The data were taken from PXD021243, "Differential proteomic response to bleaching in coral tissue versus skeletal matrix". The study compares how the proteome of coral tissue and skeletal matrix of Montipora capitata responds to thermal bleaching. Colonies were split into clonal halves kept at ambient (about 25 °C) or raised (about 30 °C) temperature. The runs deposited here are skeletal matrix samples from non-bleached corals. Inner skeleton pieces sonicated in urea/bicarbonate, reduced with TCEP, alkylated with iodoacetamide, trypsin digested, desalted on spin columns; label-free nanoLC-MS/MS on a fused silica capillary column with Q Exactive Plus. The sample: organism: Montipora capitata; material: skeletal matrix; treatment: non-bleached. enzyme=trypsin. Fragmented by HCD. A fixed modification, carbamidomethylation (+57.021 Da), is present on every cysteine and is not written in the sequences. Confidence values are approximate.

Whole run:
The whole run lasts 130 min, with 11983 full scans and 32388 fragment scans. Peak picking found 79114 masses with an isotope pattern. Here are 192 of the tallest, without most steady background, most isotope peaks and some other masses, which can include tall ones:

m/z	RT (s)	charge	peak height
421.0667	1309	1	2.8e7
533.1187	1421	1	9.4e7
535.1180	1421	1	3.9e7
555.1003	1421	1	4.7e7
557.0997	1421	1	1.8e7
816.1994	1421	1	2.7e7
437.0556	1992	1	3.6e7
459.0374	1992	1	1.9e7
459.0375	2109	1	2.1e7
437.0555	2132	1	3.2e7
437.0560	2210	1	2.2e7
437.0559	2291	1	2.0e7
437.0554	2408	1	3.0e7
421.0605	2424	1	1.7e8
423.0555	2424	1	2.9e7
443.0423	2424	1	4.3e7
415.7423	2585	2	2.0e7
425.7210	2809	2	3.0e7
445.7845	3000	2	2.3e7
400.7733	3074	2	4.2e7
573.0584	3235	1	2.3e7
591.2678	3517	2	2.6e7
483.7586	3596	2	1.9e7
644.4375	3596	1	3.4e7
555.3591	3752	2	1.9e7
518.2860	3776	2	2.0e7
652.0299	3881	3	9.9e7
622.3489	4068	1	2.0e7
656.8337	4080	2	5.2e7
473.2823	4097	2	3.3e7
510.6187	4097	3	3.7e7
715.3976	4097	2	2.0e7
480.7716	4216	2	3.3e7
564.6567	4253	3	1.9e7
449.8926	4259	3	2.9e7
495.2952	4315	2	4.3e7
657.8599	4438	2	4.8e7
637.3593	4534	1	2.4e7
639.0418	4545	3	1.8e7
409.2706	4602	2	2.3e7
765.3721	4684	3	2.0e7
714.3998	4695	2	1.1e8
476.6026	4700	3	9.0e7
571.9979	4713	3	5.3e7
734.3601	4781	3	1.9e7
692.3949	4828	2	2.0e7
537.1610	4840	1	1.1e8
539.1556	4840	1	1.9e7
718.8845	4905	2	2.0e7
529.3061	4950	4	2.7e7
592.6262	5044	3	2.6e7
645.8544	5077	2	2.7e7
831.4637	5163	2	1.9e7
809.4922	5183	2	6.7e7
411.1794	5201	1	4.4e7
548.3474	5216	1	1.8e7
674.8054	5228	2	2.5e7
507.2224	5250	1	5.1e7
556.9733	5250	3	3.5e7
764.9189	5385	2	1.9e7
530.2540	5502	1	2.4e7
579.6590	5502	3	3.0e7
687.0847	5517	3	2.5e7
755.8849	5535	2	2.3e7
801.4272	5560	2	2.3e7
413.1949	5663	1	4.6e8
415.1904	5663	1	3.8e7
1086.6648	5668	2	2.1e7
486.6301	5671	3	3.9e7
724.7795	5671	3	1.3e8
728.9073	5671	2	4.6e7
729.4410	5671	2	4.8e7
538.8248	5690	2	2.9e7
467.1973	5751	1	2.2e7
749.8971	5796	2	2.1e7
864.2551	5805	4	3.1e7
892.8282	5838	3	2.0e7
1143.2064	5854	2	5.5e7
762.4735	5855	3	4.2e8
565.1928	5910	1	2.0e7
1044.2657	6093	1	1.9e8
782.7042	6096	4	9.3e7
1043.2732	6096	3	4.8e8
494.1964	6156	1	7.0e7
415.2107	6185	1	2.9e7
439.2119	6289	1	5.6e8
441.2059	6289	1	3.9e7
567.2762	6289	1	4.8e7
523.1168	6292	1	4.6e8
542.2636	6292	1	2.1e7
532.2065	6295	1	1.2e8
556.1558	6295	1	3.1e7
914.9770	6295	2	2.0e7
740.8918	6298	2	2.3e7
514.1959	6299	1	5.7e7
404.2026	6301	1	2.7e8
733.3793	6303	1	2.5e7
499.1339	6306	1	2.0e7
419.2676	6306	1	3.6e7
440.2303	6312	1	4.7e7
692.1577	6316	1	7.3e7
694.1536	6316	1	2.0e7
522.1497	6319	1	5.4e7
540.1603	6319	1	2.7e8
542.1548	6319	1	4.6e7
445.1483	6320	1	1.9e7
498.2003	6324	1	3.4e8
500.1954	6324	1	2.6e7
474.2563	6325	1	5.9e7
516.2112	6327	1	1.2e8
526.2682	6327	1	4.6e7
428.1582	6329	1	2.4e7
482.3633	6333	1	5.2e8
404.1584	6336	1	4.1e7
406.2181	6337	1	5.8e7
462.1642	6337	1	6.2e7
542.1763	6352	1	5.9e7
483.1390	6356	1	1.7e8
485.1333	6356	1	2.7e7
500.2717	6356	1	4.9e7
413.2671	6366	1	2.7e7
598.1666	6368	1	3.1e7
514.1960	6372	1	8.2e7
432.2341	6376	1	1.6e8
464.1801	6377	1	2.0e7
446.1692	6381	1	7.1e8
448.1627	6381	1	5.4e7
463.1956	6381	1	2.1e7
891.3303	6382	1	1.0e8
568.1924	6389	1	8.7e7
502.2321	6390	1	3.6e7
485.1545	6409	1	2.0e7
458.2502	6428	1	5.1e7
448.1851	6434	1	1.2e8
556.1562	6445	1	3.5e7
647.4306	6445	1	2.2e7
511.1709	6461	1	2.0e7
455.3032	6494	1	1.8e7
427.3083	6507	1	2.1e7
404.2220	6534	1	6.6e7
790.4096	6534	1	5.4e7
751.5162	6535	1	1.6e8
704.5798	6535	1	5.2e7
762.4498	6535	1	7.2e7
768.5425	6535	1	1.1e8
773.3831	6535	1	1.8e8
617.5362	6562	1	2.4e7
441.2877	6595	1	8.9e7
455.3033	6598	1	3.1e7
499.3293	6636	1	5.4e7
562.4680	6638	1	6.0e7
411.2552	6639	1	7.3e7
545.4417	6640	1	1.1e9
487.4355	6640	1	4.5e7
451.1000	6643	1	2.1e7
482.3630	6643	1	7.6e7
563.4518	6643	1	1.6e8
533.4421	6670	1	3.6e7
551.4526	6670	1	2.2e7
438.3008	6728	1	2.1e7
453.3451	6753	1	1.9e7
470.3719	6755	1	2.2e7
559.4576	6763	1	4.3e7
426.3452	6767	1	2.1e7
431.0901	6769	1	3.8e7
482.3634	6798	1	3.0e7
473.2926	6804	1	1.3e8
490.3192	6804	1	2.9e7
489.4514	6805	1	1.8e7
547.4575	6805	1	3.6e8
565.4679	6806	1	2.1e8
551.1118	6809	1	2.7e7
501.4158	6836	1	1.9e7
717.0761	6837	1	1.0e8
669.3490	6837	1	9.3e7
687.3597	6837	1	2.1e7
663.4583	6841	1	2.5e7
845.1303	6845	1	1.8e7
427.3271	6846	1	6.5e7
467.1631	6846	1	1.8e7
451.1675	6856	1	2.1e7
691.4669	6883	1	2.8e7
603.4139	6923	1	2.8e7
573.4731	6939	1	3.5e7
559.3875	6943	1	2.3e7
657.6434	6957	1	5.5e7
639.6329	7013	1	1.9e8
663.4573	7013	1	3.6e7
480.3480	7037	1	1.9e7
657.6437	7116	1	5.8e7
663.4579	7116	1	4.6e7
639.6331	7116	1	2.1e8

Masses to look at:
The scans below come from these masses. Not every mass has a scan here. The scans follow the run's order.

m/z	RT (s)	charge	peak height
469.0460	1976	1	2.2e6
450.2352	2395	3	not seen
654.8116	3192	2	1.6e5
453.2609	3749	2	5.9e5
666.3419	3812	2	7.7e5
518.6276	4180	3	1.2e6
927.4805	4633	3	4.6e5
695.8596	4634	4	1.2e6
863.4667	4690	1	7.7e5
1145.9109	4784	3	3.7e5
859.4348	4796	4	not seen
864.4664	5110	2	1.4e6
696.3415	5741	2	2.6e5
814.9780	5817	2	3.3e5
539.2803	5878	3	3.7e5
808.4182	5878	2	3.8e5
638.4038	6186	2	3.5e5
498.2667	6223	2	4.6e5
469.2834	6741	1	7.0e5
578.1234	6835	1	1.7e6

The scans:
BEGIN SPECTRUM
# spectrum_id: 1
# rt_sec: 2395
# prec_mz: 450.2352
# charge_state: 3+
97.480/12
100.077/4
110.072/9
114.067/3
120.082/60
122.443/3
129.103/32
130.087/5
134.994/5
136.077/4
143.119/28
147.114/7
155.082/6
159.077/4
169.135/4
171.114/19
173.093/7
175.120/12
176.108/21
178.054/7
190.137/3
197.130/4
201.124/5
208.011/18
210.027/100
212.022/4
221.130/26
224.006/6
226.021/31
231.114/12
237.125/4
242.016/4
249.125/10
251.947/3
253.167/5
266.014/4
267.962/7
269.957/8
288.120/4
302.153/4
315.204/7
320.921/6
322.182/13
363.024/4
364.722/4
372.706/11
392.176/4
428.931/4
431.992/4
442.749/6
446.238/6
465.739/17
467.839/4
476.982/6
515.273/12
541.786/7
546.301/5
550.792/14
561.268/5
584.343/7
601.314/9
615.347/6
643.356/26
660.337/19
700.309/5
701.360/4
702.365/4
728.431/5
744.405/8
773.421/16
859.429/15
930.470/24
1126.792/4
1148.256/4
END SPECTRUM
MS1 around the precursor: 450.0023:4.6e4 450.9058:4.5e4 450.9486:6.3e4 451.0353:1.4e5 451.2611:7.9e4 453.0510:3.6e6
Fragment annotation: 175.120 is y1 +R; 546.301 is y4 +ENK; 643.356 is y5 +P; 322.182 is y5^2; 744.405 is y6 +T; 372.706 is y6^2; 859.429 is y7 +D; 930.470 is y8 +A; 465.739 is y8^2; 515.273 is y9^2 +V; 550.792 is y10^2 +A; 601.314 is y11^2 +T; 249.125 is b2 +FT; 541.786 is y10-H2O^2; 231.114 is b2-H2O; 302.153 is b3-H2O; 221.130 is a2; 288.120 is internal-ADT; 120.082 is immonium F
Peptide: FTAVADTPENKR
Est. probability: 99%

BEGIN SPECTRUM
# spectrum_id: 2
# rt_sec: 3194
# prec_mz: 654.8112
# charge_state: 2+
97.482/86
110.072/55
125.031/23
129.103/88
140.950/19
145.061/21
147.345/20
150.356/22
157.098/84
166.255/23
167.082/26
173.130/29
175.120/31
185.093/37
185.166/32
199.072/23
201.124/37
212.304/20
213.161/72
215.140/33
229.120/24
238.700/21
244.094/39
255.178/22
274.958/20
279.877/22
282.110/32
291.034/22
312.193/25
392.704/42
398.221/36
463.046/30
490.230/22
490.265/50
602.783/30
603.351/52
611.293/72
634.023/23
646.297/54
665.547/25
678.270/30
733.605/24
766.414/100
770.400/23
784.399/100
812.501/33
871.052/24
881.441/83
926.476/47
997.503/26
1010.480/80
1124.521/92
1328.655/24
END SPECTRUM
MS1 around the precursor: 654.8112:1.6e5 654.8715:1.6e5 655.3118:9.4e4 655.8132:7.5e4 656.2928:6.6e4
Fragment annotation: 175.120 is y1 +R; 490.265 is y4 +EVS; 603.351 is y5 +I; 766.414 is y6 +Y; 881.441 is y7 +D; 1010.480 is y8 +E; 1124.521 is y9 +N; 611.293 is y10^2 +P; 185.093 is b2 +SP; 602.783 is y10-NH3^2; 167.082 is b2-H2O; 282.110 is b3-NH3; 157.098 is a2; 646.297 is prec-NH3^2
Peptide: SPNEDYIEVSR
Est. probability: 99%

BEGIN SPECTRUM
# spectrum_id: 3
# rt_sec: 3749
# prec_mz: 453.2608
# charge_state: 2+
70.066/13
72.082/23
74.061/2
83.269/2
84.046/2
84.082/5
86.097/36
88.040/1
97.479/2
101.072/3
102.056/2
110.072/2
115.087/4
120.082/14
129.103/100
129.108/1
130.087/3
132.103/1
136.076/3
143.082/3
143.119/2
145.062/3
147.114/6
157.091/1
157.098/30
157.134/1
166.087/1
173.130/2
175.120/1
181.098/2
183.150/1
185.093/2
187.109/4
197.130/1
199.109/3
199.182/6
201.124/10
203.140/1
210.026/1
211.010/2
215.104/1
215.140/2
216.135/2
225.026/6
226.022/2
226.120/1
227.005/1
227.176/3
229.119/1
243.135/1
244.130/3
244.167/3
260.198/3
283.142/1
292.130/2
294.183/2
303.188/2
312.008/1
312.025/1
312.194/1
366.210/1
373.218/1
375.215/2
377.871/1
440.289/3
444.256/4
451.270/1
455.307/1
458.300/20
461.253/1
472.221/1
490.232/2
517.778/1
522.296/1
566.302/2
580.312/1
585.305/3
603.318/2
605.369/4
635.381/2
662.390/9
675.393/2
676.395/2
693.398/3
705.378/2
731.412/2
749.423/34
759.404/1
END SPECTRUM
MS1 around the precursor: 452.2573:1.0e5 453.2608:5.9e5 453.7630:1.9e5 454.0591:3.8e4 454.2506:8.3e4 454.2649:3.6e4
Fragment annotation: 147.114 is y1 +K; 260.198 is y2 +I; 458.300 is y4 +PT; 605.369 is y5 +F; 303.188 is y5^2; 662.390 is y6 +G; 749.423 is y7 +S; 375.215 is y7^2; 157.098 is b2 +GV; 244.130 is b3 +S; 759.404 is b8; 130.087 is y1-NH3; 440.289 is y4-H2O; 294.183 is y5-H2O^2; 731.412 is y7-H2O; 366.210 is y7-H2O^2; 226.120 is b3-H2O; 283.142 is b4-H2O; 129.103 is a2; 216.135 is a3; 444.256 is prec-H2O^2; 145.062 is internal-SG; 181.098 is internal-PT-H2O; 187.109 is internal-VS; 197.130 is internal-TI-H2O; 199.109 is internal-PT; 215.140 is internal-TI; 292.130 is internal-SGF; 312.194 is internal-PTI; 70.066 is immonium P; 72.082 is immonium V; 74.061 is immonium T; 84.082 is immonium K-NH3; 86.097 is immonium L/I; 120.082 is immonium F
Peptide: GVSGFPTIK
Est. probability: 99%

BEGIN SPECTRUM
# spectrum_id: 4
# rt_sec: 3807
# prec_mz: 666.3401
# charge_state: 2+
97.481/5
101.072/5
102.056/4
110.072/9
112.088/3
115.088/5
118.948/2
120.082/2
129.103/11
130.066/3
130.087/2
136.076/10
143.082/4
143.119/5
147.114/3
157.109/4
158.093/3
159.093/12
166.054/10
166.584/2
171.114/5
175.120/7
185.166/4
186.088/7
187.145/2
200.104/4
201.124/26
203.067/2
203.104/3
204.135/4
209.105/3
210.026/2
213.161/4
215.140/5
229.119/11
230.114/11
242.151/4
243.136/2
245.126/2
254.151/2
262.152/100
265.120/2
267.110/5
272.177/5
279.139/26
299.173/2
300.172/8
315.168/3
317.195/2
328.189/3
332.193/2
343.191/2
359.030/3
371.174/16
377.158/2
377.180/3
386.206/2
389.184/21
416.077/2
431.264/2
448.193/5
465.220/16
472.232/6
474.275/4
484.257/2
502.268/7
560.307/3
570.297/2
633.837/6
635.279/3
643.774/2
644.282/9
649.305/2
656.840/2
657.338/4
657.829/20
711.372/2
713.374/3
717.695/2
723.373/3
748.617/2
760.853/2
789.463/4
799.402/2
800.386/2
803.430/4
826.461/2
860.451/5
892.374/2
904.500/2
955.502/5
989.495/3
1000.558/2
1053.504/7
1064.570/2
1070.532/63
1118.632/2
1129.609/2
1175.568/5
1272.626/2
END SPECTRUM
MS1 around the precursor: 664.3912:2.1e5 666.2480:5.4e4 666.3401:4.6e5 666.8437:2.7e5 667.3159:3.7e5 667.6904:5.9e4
Fragment annotation: 175.120 is y1 +R; 262.152 is y2 +S; 377.180 is y3 +D; 860.451 is y7; 989.495 is y8 +E; 1175.568 is y9 +W; 343.191 is b2 +RW; 472.232 is b3 +E; 713.374 is b5 +QL; 826.461 is b6 +L; 955.502 is b7 +E; 1070.532 is b8 +D; 157.109 is y1-H2O; 158.093 is y1-NH3; 245.126 is y2-NH3; 1053.504 is b8-NH3; 657.338 is prec-H2O^2; 657.829 is prec-NH3^2; 101.072 is immonium Q; 102.056 is immonium E; 112.088 is immonium R-NH3; 159.093 is immonium W
Peptide: RWEQLLEDSR
Est. probability: 99%

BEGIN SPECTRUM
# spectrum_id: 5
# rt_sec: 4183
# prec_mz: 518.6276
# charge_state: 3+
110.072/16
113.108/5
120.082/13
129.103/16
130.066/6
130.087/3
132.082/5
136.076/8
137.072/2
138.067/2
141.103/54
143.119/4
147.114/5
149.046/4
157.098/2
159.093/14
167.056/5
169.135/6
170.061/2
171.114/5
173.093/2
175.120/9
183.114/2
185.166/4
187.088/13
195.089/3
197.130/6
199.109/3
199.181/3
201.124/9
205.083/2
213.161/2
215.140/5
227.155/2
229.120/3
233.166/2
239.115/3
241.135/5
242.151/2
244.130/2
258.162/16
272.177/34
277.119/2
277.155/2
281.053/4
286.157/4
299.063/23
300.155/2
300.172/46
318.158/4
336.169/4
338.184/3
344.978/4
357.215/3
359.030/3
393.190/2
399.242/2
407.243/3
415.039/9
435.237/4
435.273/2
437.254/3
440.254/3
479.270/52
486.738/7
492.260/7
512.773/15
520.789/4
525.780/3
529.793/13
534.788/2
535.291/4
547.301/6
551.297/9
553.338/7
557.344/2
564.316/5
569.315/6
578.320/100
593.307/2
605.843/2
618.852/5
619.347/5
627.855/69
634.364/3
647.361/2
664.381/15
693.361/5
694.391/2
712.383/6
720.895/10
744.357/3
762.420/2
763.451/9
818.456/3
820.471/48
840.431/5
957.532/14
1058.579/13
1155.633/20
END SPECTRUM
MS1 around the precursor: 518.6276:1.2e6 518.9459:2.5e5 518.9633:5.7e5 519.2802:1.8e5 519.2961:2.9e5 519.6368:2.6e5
Fragment annotation: 175.120 is y1 +R; 338.184 is y2 +Y; 437.254 is y3 +V; 551.297 is y4 +N; 664.381 is y5 +I; 763.451 is y6 +V; 820.471 is y7 +G; 957.532 is y8 +H; 479.270 is y8^2; 1058.579 is y9 +T; 529.793 is y9^2; 1155.633 is y10 +P; 578.320 is y10^2; 627.855 is y11^2 +V; 720.895 is y12^2 +W; 300.172 is b2 +IW; 399.242 is b3 +V; 647.361 is y5-NH3; 520.789 is y9-H2O^2; 569.315 is y10-H2O^2; 618.852 is y11-H2O^2; 619.347 is y11-NH3^2; 712.383 is y12-NH3^2; 272.177 is a2; 129.103 is internal-GV-CO; 157.098 is internal-GV; 169.135 is internal-VP-CO; 171.114 is internal-PT-CO; 185.166 is internal-VI-CO; 195.089 is internal-HG; 197.130 is internal-VP; 199.109 is internal-PT; 213.161 is internal-VI; 239.115 is internal-TH; 258.162 is internal-WV-CO; 286.157 is internal-WV; 318.158 is internal-PTH-H2O; 336.169 is internal-PTH; 393.190 is internal-PTHG; 407.243 is internal-HGVI; 435.237 is internal-VPTH; 492.260 is internal-PTHGV; 110.072 is immonium H; 136.076 is immonium Y; 159.093 is immonium W
Peptide: IWVPTHGVINVYR
Est. probability: 99%

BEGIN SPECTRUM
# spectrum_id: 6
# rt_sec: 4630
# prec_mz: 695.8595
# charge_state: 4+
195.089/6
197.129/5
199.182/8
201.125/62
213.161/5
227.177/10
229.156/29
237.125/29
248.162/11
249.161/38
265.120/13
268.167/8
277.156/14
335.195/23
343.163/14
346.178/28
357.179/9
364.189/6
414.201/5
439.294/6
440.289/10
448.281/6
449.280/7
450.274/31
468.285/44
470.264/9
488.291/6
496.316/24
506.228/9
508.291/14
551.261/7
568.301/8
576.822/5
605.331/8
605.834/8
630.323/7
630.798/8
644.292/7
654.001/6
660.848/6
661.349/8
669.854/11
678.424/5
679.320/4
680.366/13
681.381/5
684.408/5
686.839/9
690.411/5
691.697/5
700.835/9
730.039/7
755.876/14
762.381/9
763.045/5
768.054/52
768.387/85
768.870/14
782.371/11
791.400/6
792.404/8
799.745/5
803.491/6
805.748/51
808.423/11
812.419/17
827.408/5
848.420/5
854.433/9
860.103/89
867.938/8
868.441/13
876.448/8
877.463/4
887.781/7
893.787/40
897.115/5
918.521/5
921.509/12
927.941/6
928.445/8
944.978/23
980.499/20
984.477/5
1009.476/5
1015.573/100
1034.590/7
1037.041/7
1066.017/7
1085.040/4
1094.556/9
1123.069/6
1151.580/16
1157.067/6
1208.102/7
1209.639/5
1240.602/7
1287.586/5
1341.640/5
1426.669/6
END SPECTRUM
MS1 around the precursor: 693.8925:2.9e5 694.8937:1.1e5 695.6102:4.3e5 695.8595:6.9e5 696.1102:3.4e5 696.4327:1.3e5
Fragment annotation: 248.162 is y2 +TK; 335.195 is y3 +S; 448.281 is y4 +I; 690.411 is y6 +EL; 803.491 is y7 +I; 918.521 is y8 +D; 1015.573 is y9 +P; 508.291 is y9^2; 576.822 is y10^2 +H; 605.331 is y11^2 +G; 669.854 is y12^2 +E; 755.876 is y14^2 +GD; 812.419 is y15^2 +L; 876.448 is y16^2 +Q; 944.978 is y17^2 +H; 630.323 is y17^3; 980.499 is y18^2 +A; 654.001 is y18^3; 1037.041 is y19^2 +L; 691.697 is y19^3; 1094.556 is y20^2 +D; 730.039 is y20^3; 1151.580 is y21^2 +N; 768.054 is y21^3; 805.748 is y22^3 +I; 860.103 is y23^3 +Y; 893.787 is y24^3 +T; 201.125 is b2 +VT; 364.189 is b3 +Y; 660.848 is y12-H2O^2; 867.938 is y16-NH3^2; 346.178 is b3-H2O; 1157.067 is b21-H2O^2; 195.089 is internal-GH; 199.182 is internal-LI-CO; 227.177 is internal-LI; 237.125 is internal-TY-CO; 249.161 is internal-YI-CO; 265.120 is internal-TY; 277.156 is internal-YI; 343.163 is internal-IND; 414.201 is internal-NDLA; 506.228 is internal-YIND; 568.301 is internal-PDIEL; 605.834 is y11^2 M+1; 661.349 is y12-H2O^2 M+1; 768.387 is y21^3 M+1; 868.441 is y16-NH3^2 M+1
Peptide: VTYINDLAHQLGDEGHPDIELISTK isolated at M+2
Est. probability: 99%

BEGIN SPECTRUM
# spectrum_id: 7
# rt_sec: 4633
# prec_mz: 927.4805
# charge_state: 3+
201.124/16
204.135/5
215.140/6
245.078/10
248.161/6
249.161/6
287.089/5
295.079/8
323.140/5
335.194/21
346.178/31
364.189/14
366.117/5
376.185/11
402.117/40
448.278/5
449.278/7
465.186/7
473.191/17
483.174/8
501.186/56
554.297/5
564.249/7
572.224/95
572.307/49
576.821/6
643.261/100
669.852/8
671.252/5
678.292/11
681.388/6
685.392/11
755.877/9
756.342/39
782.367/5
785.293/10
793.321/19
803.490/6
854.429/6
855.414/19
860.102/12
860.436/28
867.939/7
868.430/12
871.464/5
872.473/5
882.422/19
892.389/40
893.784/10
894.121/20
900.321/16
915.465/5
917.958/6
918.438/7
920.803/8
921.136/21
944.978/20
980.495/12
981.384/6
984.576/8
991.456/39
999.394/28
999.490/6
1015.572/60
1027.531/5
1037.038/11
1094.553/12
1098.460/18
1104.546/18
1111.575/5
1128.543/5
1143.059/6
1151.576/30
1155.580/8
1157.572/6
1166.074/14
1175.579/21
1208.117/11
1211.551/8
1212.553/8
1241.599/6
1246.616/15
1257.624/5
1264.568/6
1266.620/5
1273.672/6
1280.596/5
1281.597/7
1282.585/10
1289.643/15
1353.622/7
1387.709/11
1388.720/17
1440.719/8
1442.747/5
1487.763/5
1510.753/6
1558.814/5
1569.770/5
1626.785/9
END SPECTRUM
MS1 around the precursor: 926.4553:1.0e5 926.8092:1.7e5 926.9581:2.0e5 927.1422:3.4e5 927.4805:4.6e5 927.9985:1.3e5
Fragment annotation: 248.161 is y2 +TK; 335.194 is y3 +S; 448.278 is y4 +I; 803.490 is y7 +IEL; 1015.572 is y9 +PD; 576.821 is y10^2 +H; 669.852 is y12^2 +EG; 1510.753 is y14 +GD; 755.877 is y14^2; 944.978 is y17^2 +HQL; 980.495 is y18^2 +A; 1037.038 is y19^2 +L; 1094.553 is y20^2 +D; 1151.576 is y21^2 +N; 1208.117 is y22^2 +I; 1289.643 is y23^2 +Y; 860.102 is y23^3; 893.784 is y24^3 +T; 201.124 is b2 +VT; 364.189 is b3 +Y; 1027.531 is b9; 1155.580 is b10 +Q; 1440.719 is b13 +LGD; 1569.770 is b14 +E; 1626.785 is b15 +G; 882.422 is b16^2 +H; 1166.074 is b21^2; 867.939 is y16-NH3^2; 1143.059 is y21-NH3^2; 346.178 is b3-H2O; 1257.624 is b23-NH3^2; 920.803 is prec-H2O^3; 921.136 is prec-NH3^3; 681.388 is internal-PDIELI; 860.436 is y23^3 M+1; 894.121 is y24^3 M+1
Peptide: VTYINDLAHQLGDEGHPDIELISTK isolated at M+2
Est. probability: 99%

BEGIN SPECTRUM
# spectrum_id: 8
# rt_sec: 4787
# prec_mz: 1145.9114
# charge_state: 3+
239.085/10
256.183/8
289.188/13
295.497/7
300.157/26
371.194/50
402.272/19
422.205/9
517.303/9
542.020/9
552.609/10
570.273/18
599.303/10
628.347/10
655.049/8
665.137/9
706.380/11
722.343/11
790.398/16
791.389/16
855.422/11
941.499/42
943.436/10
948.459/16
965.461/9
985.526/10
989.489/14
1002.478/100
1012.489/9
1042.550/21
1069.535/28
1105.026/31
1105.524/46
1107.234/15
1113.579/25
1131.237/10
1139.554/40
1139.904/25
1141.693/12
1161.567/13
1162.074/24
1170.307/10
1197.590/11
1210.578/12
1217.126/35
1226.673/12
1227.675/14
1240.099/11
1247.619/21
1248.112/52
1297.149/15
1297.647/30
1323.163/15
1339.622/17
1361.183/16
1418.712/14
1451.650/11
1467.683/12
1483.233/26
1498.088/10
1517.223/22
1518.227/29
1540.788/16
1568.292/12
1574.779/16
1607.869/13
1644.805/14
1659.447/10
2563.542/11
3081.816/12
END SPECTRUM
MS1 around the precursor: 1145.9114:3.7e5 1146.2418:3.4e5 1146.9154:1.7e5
Fragment annotation: 289.188 is y3 +AAK; 402.272 is y4 +I; 517.303 is y5 +D; 790.398 is y8 +SAD; 1002.478 is y10 +PD; 300.157 is b3 +DLA; 371.194 is b4 +A; 599.303 is b6 +VE; 941.499 is b9 +DKV; 1042.550 is b10 +T; 1113.579 is b11 +A; 1226.673 is b12 +L; 706.380 is b14^2 +GQ; 1540.788 is b15 +E; 1227.675 is b12 M+1
Peptide: DLAAVEDKVTALGQESAQLQEAYPDSADDIAAK isolated at M+3
Est. probability: 85%

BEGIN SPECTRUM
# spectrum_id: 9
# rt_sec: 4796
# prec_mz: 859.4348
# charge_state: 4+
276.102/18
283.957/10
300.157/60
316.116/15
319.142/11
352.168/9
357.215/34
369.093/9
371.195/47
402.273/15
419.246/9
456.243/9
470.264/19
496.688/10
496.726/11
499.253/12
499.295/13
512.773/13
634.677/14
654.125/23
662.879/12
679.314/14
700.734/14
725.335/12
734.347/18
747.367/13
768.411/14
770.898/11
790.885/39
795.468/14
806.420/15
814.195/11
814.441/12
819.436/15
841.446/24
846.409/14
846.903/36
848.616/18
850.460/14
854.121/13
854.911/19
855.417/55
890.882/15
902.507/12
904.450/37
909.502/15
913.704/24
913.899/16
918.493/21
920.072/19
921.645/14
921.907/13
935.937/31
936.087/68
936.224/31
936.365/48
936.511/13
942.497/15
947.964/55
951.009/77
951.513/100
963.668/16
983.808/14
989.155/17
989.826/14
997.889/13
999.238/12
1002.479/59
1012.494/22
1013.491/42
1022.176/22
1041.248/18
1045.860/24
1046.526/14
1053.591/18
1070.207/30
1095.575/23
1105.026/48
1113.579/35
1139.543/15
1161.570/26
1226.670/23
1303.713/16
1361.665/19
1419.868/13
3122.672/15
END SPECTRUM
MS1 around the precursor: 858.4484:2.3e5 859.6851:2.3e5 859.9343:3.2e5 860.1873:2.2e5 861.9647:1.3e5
Fragment annotation: 402.273 is y4; 1002.479 is y10; 300.157 is b3 +DLA; 371.195 is b4 +A; 470.264 is b5 +V; 1113.579 is b11; 1226.670 is b12 +L; 770.898 is b15^2 +GQE; 499.295 is y5-H2O; 512.773 is b10-H2O^2; 1095.575 is b11-H2O
Peptide: DLAAVEDKVTALGQESAQLQEAYPDSADDIAAK isolated at M+2
Est. probability: 85%

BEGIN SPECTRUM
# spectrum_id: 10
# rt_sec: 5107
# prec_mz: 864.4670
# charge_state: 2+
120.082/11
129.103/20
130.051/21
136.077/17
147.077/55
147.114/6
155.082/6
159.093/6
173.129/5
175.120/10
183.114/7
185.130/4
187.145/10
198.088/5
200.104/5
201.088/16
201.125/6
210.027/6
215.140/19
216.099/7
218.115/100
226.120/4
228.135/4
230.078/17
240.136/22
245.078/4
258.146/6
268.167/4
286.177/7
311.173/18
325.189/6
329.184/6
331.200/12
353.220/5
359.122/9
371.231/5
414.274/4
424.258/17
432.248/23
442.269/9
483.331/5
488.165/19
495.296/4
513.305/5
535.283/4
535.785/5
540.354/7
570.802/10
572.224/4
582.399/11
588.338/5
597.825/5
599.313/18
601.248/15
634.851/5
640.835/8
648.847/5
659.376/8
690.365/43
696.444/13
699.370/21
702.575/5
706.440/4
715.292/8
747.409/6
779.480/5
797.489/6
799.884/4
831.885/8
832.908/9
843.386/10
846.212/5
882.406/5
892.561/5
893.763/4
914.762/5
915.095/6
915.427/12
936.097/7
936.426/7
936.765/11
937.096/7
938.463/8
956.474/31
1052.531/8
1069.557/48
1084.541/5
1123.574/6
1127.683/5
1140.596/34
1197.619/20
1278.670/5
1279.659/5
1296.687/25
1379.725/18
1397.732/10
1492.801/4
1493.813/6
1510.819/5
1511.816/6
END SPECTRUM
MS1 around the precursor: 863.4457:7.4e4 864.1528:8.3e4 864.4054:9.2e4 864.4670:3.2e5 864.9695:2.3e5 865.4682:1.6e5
Fragment annotation: 147.077 is y1 +Q; 218.115 is y2 +A; 331.200 is y3 +I; 432.248 is y4 +T; 588.338 is y6 +GV; 659.376 is y7 +A; 1127.683 is y11; 230.078 is b2 +ND; 359.122 is b3 +E; 488.165 is b4 +E; 601.248 is b5 +L; 715.292 is b6 +N; 843.386 is b7 +K; 956.474 is b8 +L; 1069.557 is b9 +L; 535.283 is b9^2; 1140.596 is b10 +A; 570.802 is b10^2; 1197.619 is b11 +G; 599.313 is b11^2; 1296.687 is b12 +V; 648.847 is b12^2; 1397.732 is b13 +T; 699.370 is b13^2; 1510.819 is b14 +I; 130.051 is y1-NH3; 200.104 is y2-H2O; 201.088 is y2-NH3; 513.305 is y5-H2O; 938.463 is b8-H2O; 1052.531 is b9-NH3; 1123.574 is b10-NH3; 1278.670 is b12-H2O; 1279.659 is b12-NH3; 1379.725 is b13-H2O; 690.365 is b13-H2O^2; 1492.801 is b14-H2O; 173.129 is internal-VT-CO; 183.114 is internal-VT-H2O; 185.130 is internal-LA; 187.145 is internal-TI-CO; 201.125 is internal-VT; 215.140 is internal-TI; 228.135 is internal-LN; 240.136 is internal-GVT-H2O; 245.078 is internal-DE; 258.146 is internal-GVT; 268.167 is internal-TIA-H2O; 286.177 is internal-TIA; 329.184 is internal-AGVT; 371.231 is internal-GVTI; 535.785 is b9^2 M+1; 1493.813 is b14-H2O M+1; 1511.816 is b14 M+1
Peptide: NDEELNKLLAGVTIAQ
Est. probability: 99%

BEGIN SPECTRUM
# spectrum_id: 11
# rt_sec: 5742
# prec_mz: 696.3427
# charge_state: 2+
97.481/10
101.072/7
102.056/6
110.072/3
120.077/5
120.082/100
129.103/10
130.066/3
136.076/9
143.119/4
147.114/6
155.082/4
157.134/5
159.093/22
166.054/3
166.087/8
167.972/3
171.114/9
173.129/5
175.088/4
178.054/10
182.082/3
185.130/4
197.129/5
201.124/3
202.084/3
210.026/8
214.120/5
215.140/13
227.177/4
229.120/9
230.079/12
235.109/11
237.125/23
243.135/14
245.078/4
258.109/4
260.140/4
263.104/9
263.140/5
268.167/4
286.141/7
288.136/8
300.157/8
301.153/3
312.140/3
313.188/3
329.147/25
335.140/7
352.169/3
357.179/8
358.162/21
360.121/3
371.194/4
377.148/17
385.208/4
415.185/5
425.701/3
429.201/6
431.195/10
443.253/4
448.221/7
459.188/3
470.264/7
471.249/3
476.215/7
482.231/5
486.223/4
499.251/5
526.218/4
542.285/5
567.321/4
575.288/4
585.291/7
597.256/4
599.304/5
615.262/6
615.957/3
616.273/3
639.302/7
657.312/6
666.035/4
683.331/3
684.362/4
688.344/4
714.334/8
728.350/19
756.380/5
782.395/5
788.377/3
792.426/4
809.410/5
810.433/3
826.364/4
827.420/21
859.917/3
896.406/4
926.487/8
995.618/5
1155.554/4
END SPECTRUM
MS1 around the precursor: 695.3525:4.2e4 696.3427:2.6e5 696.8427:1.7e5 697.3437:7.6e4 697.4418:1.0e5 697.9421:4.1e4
Fragment annotation: 237.125 is y2 +FA; 243.135 is b2 +LE; 358.162 is b3 +D; 471.249 is b4 +L; 542.285 is b5 +A; 657.312 is b6 +D; 728.350 is b7 +A; 827.420 is b8 +V; 926.487 is b9 +V; 1155.554 is b11 +ND; 639.302 is b6-H2O; 809.410 is b8-H2O; 215.140 is a2; 443.253 is a4; 258.109 is internal-ADA; 286.141 is internal-DAV; 300.157 is internal-DLA; 313.188 is internal-VVN; 329.147 is internal-VND; 357.179 is internal-ADAV; 371.194 is internal-LADA; 377.148 is internal-NDF; 385.208 is internal-DAVV; 415.185 is internal-DLAD; 429.201 is internal-EDLA; 476.215 is internal-VNDF; 102.056 is immonium E; 120.082 is immonium F
Peptide: LEDLADAVVNDFA
Est. probability: 99%

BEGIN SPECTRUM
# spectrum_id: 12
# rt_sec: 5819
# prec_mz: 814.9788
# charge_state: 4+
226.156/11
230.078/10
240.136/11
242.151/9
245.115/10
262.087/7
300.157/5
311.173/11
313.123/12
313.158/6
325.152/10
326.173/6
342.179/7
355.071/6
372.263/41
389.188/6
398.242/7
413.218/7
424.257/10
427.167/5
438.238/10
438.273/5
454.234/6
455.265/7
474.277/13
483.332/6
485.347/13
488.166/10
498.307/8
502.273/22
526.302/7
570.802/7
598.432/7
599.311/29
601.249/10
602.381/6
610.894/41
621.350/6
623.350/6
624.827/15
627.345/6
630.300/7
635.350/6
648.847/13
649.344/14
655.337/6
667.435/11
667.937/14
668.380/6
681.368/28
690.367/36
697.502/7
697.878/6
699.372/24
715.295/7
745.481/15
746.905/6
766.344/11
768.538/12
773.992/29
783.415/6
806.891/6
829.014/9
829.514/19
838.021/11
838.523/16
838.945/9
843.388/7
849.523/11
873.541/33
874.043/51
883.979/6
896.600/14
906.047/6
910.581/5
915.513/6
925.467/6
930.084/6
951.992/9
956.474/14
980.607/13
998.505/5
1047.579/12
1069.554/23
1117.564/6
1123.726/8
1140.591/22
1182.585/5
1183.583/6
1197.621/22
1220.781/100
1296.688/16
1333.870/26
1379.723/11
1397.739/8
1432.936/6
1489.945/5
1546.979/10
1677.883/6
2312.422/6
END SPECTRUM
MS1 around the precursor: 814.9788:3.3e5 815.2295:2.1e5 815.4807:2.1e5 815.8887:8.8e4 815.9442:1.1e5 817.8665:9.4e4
Fragment annotation: 372.263 is y3 +PKK; 485.347 is y4 +L; 598.432 is y5 +L; 697.502 is y6 +V; 768.538 is y7 +A; 896.600 is y8 +Q; 1123.726 is y10 +NI; 1220.781 is y11 +P; 610.894 is y11^2; 1333.870 is y12 +L; 667.435 is y12^2; 1432.936 is y13 +V; 1489.945 is y14 +G; 745.481 is y14^2; 1546.979 is y15 +G; 773.992 is y15^2; 838.021 is y16^2 +Q; 873.541 is y17^2 +A; 930.084 is y18^2 +I; 980.607 is y19^2 +T; 230.078 is b2 +ND; 488.166 is b4 +EE; 601.249 is b5 +L; 715.295 is b6 +N; 843.388 is b7 +K; 956.474 is b8 +L; 1069.554 is b9 +L; 1140.591 is b10 +A; 570.802 is b10^2; 1197.621 is b11 +G; 599.311 is b11^2; 1296.688 is b12 +V; 648.847 is b12^2; 1397.739 is b13 +T; 699.372 is b13^2; 883.979 is b17^2; 602.381 is y11-NH3^2; 829.514 is y16-NH3^2; 1379.723 is b13-H2O; 690.367 is b13-H2O^2; 746.905 is b14-H2O^2; 226.156 is internal-PK; 242.151 is internal-IQ; 342.179 is internal-QGGV; 424.257 is internal-VLPN; 438.273 is internal-LPNI; 623.350 is internal-PNIQAV; 649.344 is b12^2 M+1; 667.937 is y12^2 M+1; 838.523 is y16^2 M+1; 874.043 is y17^2 M+1
Peptide: NDEELNKLLAGVTIAQGGVLPNIQAVLLPKK isolated at M+1
Est. probability: 99%

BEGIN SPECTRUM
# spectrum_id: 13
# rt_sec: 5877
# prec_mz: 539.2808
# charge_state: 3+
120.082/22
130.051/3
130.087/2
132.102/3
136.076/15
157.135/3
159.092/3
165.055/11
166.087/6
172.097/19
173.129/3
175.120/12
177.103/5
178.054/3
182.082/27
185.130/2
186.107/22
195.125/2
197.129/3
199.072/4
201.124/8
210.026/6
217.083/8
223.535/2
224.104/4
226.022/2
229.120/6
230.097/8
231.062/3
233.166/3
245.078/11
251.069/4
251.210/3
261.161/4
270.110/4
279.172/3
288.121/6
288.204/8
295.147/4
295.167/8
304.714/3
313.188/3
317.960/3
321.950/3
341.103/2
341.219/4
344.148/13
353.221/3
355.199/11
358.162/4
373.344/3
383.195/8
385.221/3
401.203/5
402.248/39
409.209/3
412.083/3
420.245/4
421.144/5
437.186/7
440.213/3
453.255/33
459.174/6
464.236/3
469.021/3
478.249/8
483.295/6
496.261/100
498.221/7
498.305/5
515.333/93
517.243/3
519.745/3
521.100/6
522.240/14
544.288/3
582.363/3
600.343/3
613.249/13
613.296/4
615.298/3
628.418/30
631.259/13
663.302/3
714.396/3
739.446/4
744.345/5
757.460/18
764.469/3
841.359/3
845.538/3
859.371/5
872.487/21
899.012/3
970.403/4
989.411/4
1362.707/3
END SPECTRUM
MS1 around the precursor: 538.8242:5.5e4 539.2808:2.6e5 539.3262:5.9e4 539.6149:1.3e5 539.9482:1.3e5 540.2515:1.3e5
Fragment annotation: 175.120 is y1 +R; 288.204 is y2 +I; 402.248 is y3 +N; 515.333 is y4 +L; 628.418 is y5 +I; 757.460 is y6 +E; 872.487 is y7 +D; 217.083 is b2 +ES; 288.121 is b3 +A; 401.203 is b4 +I; 631.259 is b6 +DD; 744.345 is b7 +L; 859.371 is b8 +D; 385.221 is y3-NH3; 498.305 is y4-NH3; 739.446 is y6-H2O; 199.072 is b2-H2O; 270.110 is b3-H2O; 383.195 is b4-H2O; 498.221 is b5-H2O; 613.249 is b6-H2O; 841.359 is b8-H2O; 970.403 is b9-H2O; 341.219 is internal-ILN; 344.148 is internal-IDD; 358.162 is internal-LDE; 459.174 is internal-DDLD
Peptide: ESAIDDLDEILNIR
Est. probability: 99%

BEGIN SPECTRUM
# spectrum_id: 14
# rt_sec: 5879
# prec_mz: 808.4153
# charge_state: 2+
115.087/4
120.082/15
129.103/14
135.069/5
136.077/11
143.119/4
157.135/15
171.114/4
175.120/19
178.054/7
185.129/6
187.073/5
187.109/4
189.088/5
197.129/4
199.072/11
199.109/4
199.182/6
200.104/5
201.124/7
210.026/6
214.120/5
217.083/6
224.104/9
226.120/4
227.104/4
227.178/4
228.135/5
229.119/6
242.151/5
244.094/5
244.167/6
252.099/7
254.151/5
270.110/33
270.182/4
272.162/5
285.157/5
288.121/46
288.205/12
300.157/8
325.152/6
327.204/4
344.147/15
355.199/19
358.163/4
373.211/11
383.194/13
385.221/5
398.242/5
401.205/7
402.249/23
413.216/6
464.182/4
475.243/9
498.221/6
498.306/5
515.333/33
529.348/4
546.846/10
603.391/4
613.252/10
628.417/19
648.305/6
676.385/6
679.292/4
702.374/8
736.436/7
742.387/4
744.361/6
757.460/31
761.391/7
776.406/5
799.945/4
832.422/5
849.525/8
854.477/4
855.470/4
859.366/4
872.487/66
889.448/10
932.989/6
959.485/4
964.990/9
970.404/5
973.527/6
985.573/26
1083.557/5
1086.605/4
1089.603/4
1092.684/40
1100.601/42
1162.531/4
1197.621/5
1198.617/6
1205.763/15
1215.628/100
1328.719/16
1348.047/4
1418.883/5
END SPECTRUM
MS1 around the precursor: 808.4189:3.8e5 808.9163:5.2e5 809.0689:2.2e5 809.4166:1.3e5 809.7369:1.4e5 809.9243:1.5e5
The same neutral mass as scan 13, at another charge and at about the same time. Recurring here: that scan's b8, y1, y2, y3, y4, y5, y6 and y7.
Fragment annotation: 175.120 is y1 +R; 288.205 is y2 +I; 402.249 is y3 +N; 515.333 is y4 +L; 628.417 is y5 +I; 757.460 is y6 +E; 872.487 is y7 +D; 985.573 is y8 +L; 1100.601 is y9 +D; 1215.628 is y10 +D; 1328.719 is y11 +I; 217.083 is b2 +ES; 288.121 is b3 +A; 401.205 is b4 +I; 859.366 is b8; 385.221 is y3-NH3; 498.306 is y4-NH3; 854.477 is y7-H2O; 1197.621 is y10-H2O; 199.072 is b2-H2O; 270.110 is b3-H2O; 383.194 is b4-H2O; 498.221 is b5-H2O; 613.252 is b6-H2O; 970.404 is b9-H2O; 189.088 is a2; 373.211 is a4; 157.135 is internal-AI-CO; 185.129 is internal-AI; 199.182 is internal-IL-CO; 201.124 is internal-ID-CO; 227.178 is internal-IL; 228.135 is internal-LN; 229.119 is internal-ID; 254.151 is internal-SAI-H2O; 272.162 is internal-SAI; 300.157 is internal-AID; 344.147 is internal-IDD; 358.163 is internal-LDE; 1198.617 is y10-H2O M+1
Peptide: ESAIDDLDEILNIR
Est. probability: 99%

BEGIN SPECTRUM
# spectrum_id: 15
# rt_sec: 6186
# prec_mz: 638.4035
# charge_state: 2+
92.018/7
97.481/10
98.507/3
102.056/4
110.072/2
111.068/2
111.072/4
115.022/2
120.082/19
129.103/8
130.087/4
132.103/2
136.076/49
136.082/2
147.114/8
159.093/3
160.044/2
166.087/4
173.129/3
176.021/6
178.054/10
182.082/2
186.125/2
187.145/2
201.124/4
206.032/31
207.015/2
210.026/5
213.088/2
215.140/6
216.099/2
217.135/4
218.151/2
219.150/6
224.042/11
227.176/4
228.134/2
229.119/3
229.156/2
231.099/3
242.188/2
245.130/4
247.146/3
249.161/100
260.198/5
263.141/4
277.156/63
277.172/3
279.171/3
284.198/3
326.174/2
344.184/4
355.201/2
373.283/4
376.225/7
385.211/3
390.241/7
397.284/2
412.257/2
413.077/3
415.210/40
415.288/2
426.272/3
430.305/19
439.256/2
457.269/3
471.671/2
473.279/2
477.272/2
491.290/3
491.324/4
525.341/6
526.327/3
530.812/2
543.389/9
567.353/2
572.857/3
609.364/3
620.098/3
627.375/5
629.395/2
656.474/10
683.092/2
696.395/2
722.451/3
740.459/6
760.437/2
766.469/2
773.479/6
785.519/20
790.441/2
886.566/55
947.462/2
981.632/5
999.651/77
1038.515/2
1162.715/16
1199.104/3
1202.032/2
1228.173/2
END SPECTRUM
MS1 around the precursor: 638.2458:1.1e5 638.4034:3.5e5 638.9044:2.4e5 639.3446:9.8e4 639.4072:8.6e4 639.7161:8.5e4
Fragment annotation: 147.114 is y1 +K; 260.198 is y2 +L; 373.283 is y3 +L; 430.305 is y4 +G; 543.389 is y5 +I; 656.474 is y6 +L; 785.519 is y7 +E; 886.566 is y8 +T; 999.651 is y9 +L; 1162.715 is y10 +Y; 277.156 is b2 +IY; 390.241 is b3 +L; 491.290 is b4 +T; 129.103 is y1-H2O; 130.087 is y1-NH3; 242.188 is y2-H2O; 981.632 is y9-H2O; 491.324 is y9-H2O^2; 572.857 is y10-H2O^2; 473.279 is b4-H2O; 249.161 is a2; 629.395 is prec-H2O^2; 187.145 is internal-LT-CO; 213.088 is internal-TE-H2O; 215.140 is internal-LT; 227.176 is internal-LI; 231.099 is internal-TE; 284.198 is internal-LIG; 326.174 is internal-LTE-H2O; 344.184 is internal-LTE; 397.284 is internal-LIGL; 457.269 is internal-LTEL; 102.056 is immonium E; 136.076 is immonium Y
Peptide: IYLTELIGLLK
Est. probability: 99%

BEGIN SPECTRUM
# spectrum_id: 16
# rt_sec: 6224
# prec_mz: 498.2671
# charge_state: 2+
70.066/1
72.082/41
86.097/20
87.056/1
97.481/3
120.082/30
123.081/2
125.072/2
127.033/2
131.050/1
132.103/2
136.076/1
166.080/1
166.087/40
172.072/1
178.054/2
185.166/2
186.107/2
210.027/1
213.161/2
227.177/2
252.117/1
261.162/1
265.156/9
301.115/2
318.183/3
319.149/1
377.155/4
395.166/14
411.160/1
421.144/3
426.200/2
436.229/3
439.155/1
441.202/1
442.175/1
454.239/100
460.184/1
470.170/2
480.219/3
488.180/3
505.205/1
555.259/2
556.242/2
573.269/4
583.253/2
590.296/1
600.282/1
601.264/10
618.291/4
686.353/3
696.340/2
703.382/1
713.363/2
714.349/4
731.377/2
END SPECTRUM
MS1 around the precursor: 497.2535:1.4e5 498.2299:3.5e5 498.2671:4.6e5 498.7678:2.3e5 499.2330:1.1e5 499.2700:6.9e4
Fragment annotation: 166.087 is y1 +F; 265.156 is y2 +V; 172.072 is b2 +NG; 301.115 is b3 +E; 505.205 is b5 +GF; 618.291 is b6 +L; 731.377 is b7 +L; 488.180 is b5-NH3; 600.282 is b6-H2O; 601.264 is b6-NH3; 713.363 is b7-H2O; 714.349 is b7-NH3; 87.056 is a1; 590.296 is a6; 703.382 is a7; 185.166 is internal-LV-CO; 213.161 is internal-LV; 227.177 is internal-LL; 261.162 is internal-FL; 318.183 is internal-GFL; 72.082 is immonium V; 86.097 is immonium L/I; 120.082 is immonium F
Peptide: NGEGFLLVF
Est. probability: 99%

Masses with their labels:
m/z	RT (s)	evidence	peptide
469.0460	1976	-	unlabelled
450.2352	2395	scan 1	FTAVADTPENKR
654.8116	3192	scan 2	SPNEDYIEVSR
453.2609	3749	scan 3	GVSGFPTIK
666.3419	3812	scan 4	RWEQLLEDSR
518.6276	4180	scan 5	IWVPTHGVINVYR
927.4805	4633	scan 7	VTYINDLAHQLGDEGHPDIELISTK isolated at M+2
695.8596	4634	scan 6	VTYINDLAHQLGDEGHPDIELISTK isolated at M+2
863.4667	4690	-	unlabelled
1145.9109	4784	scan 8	DLAAVEDKVTALGQESAQLQEAYPDSADDIAAK isolated at M+3
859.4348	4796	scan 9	DLAAVEDKVTALGQESAQLQEAYPDSADDIAAK isolated at M+2
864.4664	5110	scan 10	NDEELNKLLAGVTIAQ
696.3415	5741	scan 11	LEDLADAVVNDFA
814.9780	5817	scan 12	NDEELNKLLAGVTIAQGGVLPNIQAVLLPKK isolated at M+1
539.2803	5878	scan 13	ESAIDDLDEILNIR
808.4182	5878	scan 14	ESAIDDLDEILNIR
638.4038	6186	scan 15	IYLTELIGLLK
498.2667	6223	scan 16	NGEGFLLVF
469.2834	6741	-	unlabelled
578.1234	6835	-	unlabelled